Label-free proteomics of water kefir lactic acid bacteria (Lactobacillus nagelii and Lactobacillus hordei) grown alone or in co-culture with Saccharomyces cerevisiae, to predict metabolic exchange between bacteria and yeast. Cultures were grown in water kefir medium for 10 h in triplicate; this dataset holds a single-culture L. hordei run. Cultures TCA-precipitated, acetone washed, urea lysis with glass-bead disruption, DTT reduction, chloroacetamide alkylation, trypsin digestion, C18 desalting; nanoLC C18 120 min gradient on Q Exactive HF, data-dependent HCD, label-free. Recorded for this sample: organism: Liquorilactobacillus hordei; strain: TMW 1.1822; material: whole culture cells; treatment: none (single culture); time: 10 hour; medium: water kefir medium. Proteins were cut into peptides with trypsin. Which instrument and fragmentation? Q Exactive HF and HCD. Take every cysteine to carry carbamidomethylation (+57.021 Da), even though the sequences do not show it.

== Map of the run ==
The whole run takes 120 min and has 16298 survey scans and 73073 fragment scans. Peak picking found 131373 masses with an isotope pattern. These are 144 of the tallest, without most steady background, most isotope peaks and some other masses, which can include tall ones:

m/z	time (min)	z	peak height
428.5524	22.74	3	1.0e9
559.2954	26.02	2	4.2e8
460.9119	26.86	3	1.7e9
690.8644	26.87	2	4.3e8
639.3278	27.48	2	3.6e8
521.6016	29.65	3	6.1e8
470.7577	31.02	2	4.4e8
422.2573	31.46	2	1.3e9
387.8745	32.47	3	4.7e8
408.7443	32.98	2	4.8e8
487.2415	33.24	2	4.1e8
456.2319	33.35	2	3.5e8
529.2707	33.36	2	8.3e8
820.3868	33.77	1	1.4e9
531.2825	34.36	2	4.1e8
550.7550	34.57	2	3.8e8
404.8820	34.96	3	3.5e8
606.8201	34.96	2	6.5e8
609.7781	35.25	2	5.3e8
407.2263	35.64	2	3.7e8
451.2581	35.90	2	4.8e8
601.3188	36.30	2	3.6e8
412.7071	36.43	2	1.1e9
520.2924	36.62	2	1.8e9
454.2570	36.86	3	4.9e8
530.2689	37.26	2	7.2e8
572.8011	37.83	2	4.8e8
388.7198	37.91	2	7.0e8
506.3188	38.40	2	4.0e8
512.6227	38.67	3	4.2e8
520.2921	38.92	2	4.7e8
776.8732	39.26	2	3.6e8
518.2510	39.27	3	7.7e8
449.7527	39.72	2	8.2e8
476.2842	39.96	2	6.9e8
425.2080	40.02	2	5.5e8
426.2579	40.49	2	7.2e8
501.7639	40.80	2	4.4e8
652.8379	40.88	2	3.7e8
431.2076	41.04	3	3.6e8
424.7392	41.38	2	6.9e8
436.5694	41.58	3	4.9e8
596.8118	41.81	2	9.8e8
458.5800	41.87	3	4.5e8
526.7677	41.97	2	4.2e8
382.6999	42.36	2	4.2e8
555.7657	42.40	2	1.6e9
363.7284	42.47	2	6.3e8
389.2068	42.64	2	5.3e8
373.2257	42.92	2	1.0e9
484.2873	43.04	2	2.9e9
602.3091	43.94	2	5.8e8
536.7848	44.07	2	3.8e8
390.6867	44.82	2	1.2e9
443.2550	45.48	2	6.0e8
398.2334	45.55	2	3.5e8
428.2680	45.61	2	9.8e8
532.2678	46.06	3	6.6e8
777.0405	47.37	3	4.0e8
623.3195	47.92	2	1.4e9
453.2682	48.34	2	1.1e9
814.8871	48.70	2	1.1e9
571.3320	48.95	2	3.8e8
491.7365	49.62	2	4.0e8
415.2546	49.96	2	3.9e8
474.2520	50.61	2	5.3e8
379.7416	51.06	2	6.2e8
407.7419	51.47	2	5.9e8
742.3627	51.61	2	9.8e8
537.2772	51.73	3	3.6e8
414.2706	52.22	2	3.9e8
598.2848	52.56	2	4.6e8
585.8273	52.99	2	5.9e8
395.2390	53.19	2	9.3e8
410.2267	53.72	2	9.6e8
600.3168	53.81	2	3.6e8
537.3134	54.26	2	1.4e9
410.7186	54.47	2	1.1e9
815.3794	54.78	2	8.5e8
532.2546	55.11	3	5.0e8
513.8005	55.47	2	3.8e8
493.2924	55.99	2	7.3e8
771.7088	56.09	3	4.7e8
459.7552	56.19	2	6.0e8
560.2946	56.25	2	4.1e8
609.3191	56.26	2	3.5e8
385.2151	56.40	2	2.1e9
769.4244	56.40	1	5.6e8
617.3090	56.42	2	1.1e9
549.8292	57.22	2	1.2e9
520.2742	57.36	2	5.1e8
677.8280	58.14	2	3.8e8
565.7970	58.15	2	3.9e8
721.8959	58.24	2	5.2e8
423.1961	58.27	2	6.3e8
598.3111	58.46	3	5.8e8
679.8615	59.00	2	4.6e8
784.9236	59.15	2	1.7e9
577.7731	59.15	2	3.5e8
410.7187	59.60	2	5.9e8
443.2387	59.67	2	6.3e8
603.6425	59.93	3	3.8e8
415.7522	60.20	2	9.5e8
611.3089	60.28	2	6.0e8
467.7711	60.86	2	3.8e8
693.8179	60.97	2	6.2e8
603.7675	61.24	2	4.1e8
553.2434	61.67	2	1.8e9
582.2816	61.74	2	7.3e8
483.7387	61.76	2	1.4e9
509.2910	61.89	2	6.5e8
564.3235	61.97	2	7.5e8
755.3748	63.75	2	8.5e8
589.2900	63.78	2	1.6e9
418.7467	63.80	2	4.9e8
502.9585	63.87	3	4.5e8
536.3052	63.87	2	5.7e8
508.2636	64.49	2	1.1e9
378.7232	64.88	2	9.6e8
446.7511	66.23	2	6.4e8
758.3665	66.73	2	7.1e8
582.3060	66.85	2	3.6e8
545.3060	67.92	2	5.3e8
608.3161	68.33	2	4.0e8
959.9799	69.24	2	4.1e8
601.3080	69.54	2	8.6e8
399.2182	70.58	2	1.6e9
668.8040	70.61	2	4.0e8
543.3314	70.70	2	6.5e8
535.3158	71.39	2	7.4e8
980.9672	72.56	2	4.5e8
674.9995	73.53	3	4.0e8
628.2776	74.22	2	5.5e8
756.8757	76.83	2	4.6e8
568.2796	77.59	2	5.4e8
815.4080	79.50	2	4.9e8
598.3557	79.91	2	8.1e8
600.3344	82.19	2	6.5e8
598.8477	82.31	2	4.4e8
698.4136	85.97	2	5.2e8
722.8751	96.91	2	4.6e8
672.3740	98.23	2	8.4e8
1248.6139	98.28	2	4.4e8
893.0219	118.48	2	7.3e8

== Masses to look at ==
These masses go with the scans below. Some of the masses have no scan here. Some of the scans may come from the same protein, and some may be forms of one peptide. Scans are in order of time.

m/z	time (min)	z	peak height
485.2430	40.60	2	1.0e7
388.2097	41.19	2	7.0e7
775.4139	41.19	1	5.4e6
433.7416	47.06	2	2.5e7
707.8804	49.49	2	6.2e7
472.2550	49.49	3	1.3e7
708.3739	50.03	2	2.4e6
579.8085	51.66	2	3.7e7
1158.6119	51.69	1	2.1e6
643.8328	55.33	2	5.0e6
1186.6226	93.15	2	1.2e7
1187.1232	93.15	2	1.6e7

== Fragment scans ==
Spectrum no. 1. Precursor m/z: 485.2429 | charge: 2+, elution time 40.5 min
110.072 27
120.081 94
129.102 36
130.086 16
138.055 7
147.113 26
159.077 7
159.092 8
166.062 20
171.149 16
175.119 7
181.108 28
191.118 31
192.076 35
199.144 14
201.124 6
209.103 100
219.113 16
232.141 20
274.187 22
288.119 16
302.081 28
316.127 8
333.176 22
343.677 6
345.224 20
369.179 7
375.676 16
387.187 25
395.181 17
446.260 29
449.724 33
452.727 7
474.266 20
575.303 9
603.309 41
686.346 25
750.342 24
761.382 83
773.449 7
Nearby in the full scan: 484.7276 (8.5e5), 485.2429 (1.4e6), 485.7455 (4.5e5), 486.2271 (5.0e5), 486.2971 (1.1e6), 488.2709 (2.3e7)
Leading candidate: AHWEIGEK
Conf.: 99%
Fragment matches:
y1	147.11
y3	333.18
y4	446.26
y5	575.30
y6	761.38
y7²⁺	449.72
b2	209.10
b3	395.18
y1-H2O	129.10
y1-NH3	130.09
a2	181.11
int WE	316.13
Imm-H	110.07
Imm-W	159.09

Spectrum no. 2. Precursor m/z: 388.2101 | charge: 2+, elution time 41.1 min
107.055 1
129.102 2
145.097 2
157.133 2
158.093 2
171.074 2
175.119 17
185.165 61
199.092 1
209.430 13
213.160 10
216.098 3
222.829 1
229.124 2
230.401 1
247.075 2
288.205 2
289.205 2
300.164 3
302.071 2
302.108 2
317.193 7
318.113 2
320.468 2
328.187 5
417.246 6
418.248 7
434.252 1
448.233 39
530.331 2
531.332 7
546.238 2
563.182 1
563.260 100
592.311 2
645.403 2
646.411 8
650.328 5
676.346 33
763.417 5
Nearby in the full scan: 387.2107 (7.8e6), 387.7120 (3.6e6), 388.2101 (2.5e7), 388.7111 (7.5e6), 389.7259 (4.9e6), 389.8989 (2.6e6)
Leading candidate: VLDMAAR
Conf.: 99%
Fragment matches:
y1	175.12
y3	317.19
y4	448.23
y5	563.26
y6	676.35
b2	213.16
b3	328.19
y1-NH3	158.09
y3-NH3	300.16
y5-NH3	546.24
a2	185.17
int DM	247.08
int DMA	318.11

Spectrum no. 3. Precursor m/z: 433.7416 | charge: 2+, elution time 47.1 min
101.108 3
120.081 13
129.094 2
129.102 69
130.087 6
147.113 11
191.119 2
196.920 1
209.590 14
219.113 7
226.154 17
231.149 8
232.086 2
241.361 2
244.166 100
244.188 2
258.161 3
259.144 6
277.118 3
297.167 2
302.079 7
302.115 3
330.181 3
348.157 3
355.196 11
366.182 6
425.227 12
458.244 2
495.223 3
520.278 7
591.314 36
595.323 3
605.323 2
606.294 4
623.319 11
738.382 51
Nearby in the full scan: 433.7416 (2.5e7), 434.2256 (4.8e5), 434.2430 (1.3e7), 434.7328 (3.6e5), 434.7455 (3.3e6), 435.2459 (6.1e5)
Leading candidate: KFAFEPK
Conf.: 95%
Fragment matches:
y1	147.11
y2	244.17
y4	520.28
y5	591.31
y6	738.38
b5	623.32
y1-H2O	129.10
y1-NH3	130.09
y2-H2O	226.15
y3-H2O	355.20
b2-H2O	258.16
b2-NH3	259.14
b3-NH3	330.18
b5-NH3	606.29
a1	101.11
a5	595.32
precursor-NH3²⁺	425.23
int FA-CO	191.12
int FA	219.11
int FE	277.12
int AFE	348.16
int FAF	366.18
int FAFE	495.22
Imm-F	120.08

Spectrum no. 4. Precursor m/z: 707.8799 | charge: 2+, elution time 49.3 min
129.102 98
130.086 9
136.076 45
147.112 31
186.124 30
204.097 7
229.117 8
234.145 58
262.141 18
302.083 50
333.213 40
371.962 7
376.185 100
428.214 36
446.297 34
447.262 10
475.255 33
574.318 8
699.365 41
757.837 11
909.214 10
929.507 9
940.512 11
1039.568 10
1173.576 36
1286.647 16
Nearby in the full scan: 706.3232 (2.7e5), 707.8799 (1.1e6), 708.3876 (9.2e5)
Leading candidate: KLDEQLNVVNDK
Conf.: 99%
Fragment matches:
y1	147.11
y2	262.14
y3	376.19
y4	475.26
y5	574.32
y8	929.51
y10	1173.58
y11	1286.65
b8	940.51
b9	1039.57
y1-H2O	129.10
y1-NH3	130.09
precursor-NH3²⁺	699.37
int LD	229.12
int VVND	428.21

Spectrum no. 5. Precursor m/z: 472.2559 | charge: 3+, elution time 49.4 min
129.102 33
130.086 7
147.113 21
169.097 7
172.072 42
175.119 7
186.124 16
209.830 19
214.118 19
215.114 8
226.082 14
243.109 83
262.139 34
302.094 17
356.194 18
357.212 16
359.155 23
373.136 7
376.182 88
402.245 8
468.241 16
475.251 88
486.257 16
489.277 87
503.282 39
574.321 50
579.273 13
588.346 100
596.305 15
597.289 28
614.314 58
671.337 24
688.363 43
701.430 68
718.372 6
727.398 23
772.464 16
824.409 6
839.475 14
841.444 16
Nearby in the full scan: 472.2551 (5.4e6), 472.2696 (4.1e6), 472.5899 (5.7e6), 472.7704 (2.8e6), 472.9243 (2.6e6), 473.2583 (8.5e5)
Same neutral mass as scan 4, in a different charge state and at about the same time. Shared peaks include scan 4's y1, y2, y3, y4 and y5.
Leading candidate: KLDEQLNVVNDK
Conf.: 99%
Fragment matches:
y1	147.11
y2	262.14
y3	376.18
y4	475.25
y5	574.32
y6	688.36
b3	357.21
b4	486.26
b5	614.31
b6	727.40
b7	841.44
y1-H2O	129.10
y1-NH3	130.09
y3-NH3	359.16
y6-NH3	671.34
b4-H2O	468.24
b5-H2O	596.31
b5-NH3	597.29
b7-NH3	824.41
int NV-CO	186.12
int NV	214.12
int DEQ	373.14
Probable second peptide in the scan: NGALVSINR (2+, m/z 472.27): b2 172.07, y1 175.12, b3 243.11, b4 356.19, y3 402.25, y4 489.28, y5 588.35, y6 701.43, y7 772.46

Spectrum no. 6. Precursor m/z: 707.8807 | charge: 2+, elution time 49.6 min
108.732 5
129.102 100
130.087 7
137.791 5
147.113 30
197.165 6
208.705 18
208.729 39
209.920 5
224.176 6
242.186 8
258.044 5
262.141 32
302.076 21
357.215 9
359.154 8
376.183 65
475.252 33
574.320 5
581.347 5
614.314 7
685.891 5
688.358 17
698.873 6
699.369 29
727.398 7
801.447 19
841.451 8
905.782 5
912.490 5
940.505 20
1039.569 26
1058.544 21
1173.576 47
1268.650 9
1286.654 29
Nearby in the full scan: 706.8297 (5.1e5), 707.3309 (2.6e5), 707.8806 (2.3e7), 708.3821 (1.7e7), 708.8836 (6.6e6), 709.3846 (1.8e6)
The same neutral mass as scan 5, at another charge and at about the same time. Shared peaks include that scan's b6, b7, y1, y2, y3, y4, y5 and y6.
Leading candidate: KLDEQLNVVNDK
Conf.: 99%
Fragment matches:
y1	147.11
y2	262.14
y3	376.18
y4	475.25
y5	574.32
y6	688.36
y7	801.45
y9	1058.54
y10	1173.58
y11	1286.65
b2	242.19
b3	357.22
b5	614.31
b6	727.40
b7	841.45
b8	940.51
b9	1039.57
b11	1268.65
y1-H2O	129.10
y1-NH3	130.09
y3-NH3	359.15
b2-H2O	224.18
precursor-H2O²⁺	698.87
precursor-NH3²⁺	699.37

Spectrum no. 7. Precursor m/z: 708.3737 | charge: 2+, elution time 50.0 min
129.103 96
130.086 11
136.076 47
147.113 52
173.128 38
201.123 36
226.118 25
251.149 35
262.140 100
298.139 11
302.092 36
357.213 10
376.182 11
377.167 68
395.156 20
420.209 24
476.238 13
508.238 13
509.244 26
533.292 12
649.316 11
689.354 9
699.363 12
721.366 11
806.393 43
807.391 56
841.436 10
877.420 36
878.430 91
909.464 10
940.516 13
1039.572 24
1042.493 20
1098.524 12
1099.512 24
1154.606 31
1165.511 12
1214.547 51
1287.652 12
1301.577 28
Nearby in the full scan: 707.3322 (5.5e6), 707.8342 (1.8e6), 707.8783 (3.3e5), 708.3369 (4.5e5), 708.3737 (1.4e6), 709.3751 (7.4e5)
Compared with scan 6, this peptide measures about 0.99 Da heavier. Shared peaks include that scan's b3, b7, b8, b9, y1 and y2. Shifted by that mass: that scan's y3 to 377.17, y4 to 476.24, y6 to 689.35, y11 to 1287.65.
Leading candidate: KLDEQLNVVN[Deamidated]DK
Conf.: 99%
Fragment matches:
y1	147.11
y2	262.14
y3	377.17
y4	476.24
y6	689.35
y11	1287.65
b3	357.21
b7	841.44
b8	940.52
b9	1039.57
b10	1154.61
y1-H2O	129.10
y1-NH3	130.09
y9-NH3	1042.49
precursor-H2O²⁺	699.36

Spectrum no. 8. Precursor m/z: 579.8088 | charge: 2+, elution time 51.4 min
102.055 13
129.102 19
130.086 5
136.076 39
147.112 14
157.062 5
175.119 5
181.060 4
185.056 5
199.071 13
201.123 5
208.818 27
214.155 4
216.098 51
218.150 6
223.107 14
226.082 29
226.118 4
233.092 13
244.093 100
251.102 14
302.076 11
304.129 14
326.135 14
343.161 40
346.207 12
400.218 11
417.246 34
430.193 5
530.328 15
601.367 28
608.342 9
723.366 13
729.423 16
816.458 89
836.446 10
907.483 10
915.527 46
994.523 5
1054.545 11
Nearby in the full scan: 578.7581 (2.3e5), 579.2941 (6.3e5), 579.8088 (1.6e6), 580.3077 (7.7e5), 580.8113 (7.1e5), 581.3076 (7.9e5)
Leading candidate: NEVSQAIAQAK
Conf.: 99%
Fragment matches:
y1	147.11
y2	218.15
y3	346.21
y4	417.25
y5	530.33
y6	601.37
y7	729.42
y8	816.46
y9	915.53
b2	244.09
b3	343.16
b4	430.19
y1-H2O	129.10
y1-NH3	130.09
y2-NH3	201.12
y4-NH3	400.22
b2-H2O	226.08
b3-NH3	326.14
a2	216.10
Imm-E	102.06
Probable second peptide in the scan: YSALDADKFK (2+, m/z 579.30): b2 251.10, y5 608.34, y6 723.37, y7 836.45, y8 907.48, y9 994.52

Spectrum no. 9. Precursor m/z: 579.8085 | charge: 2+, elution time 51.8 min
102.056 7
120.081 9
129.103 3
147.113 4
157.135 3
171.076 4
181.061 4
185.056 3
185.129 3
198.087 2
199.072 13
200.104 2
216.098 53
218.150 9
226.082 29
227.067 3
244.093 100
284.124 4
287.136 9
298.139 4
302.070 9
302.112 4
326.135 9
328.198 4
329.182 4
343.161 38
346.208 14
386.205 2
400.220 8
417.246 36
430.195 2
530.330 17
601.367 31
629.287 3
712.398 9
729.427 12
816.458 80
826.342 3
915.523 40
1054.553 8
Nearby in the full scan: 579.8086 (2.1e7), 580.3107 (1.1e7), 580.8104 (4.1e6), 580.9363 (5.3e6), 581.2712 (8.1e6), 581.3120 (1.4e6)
Same precursor as scan 8 and at about the same time. Recurring here: scan 8's y2, y3, y4, y5, y6, y7, y8 and y9.
Leading candidate: NEVSQAIAQAK
Conf.: 99%
Fragment matches:
y1	147.11
y2	218.15
y3	346.21
y4	417.25
y5	530.33
y6	601.37
y7	729.43
y8	816.46
y9	915.52
b2	244.09
b3	343.16
b4	430.20
b6	629.29
y1-H2O	129.10
y3-H2O	328.20
y3-NH3	329.18
y4-NH3	400.22
y7-NH3	712.40
b2-H2O	226.08
b2-NH3	227.07
b3-NH3	326.14
a2	216.10
int AI-CO	157.14
int AI	185.13
int QA	200.10
int SQA	287.14
int VSQA	386.21
Imm-E	102.06

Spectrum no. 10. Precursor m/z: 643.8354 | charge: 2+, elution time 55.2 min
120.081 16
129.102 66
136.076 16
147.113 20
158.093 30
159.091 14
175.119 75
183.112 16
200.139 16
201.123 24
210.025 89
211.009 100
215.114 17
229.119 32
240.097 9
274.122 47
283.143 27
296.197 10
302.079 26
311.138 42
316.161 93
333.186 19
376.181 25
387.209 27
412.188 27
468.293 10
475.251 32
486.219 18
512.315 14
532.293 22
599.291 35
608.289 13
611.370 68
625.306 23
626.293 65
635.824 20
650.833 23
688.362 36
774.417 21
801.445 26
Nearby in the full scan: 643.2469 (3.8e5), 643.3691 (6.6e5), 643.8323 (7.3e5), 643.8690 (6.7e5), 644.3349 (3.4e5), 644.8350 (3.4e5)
Compared with scan 4, the neutral mass is about 128.09 Da lighter. The peaks in common include scan 4's y1, y3 and y4.
Leading candidate: LDEQLNVVNDK
Conf.: 99%
Fragment matches:
y1	147.11
y3	376.18
y4	475.25
y6	688.36
y7	801.45
b2	229.12
b4	486.22
y1-H2O	129.10
a2	201.12

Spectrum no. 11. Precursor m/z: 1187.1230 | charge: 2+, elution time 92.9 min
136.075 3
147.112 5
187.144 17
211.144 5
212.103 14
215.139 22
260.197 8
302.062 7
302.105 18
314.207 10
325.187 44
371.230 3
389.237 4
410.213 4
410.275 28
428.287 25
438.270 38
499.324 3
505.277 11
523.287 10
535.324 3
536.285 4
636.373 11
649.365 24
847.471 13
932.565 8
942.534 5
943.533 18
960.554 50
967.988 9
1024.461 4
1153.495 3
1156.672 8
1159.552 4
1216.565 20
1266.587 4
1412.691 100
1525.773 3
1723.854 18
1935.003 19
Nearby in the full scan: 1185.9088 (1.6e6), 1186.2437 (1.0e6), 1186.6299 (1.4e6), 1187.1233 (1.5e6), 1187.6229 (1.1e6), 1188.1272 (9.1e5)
Leading candidate: LPNLPNPTIPVGPDEESNVEIK at M+1
Conf.: 95%
Fragment matches:
y1	147.11
y2	260.20
y3	389.24
y10	1159.55
y11	1216.57
y13	1412.69
y14	1525.77
y16	1723.85
y18²⁺	967.99
b2	211.14
b3	325.19
b4	438.27
b5	535.32
b6	649.37
b8	847.47
b9	960.55
b11	1156.67
y3-H2O	371.23
b9-H2O	942.53
b9-NH3	943.53
a4	410.28
int TI-CO	187.14
int PN	212.10
int TI	215.14
int PNPTI	523.29
int PNLPN	536.29

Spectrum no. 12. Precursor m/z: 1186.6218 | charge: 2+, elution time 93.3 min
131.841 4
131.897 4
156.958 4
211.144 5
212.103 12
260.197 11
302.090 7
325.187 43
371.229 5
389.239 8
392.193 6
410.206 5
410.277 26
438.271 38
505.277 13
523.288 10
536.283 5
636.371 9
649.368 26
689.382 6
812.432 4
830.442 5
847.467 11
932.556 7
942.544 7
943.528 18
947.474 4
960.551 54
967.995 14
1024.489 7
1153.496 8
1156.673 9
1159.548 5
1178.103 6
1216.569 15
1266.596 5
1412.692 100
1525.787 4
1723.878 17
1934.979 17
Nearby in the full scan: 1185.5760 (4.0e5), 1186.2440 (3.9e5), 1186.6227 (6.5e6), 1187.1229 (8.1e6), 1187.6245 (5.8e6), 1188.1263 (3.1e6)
Leading candidate: LPNLPNPTIPVGPDEESNVEIK
Conf.: 98%
Fragment matches:
y2	260.20
y3	389.24
y6	689.38
y8	947.47
y10	1159.55
y11	1216.57
y13	1412.69
y14	1525.79
y16	1723.88
y18	1934.98
y18²⁺	968.00
b2	211.14
b3	325.19
b4	438.27
b6	649.37
b8	847.47
b9	960.55
b11	1156.67
y3-H2O	371.23
b8-NH3	830.44
b9-H2O	942.54
b9-NH3	943.53
a4	410.28
a9	932.56
precursor-NH3²⁺	1178.10
int PN	212.10
int PNPT	410.21
int PNPTI	523.29
int PNLPN	536.28

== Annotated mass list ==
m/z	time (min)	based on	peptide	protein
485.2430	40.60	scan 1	AHWEIGEK	serS
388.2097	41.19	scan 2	VLDMAAR	serS
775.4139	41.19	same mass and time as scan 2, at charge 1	VLDMAAR	serS
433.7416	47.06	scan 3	KFAFEPK	serS
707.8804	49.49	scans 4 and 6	KLDEQLNVVNDK	serS
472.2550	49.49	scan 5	KLDEQLNVVNDK	serS
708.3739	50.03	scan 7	KLDEQLNVVN[Deamidated]DK	serS
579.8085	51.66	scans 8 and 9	NEVSQAIAQAK	serS
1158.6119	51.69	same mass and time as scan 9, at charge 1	NEVSQAIAQAK	serS
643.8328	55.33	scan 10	LDEQLNVVNDK	serS
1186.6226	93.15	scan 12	LPNLPNPTIPVGPDEESNVEIK	serS
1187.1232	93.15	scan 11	LPNLPNPTIPVGPDEESNVEIK at M+1	serS

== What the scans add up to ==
- Scans 1, 2, 3, 4, 5, 6, 7, 8, 9, 10, 11 and 12: 7 peptides of Serine--tRNA ligase (serS, A0A3Q8CB08, Liquorilactobacillus hordei). These scans cover residues 53-63, 85-125 and 132-146 of its 422 residues.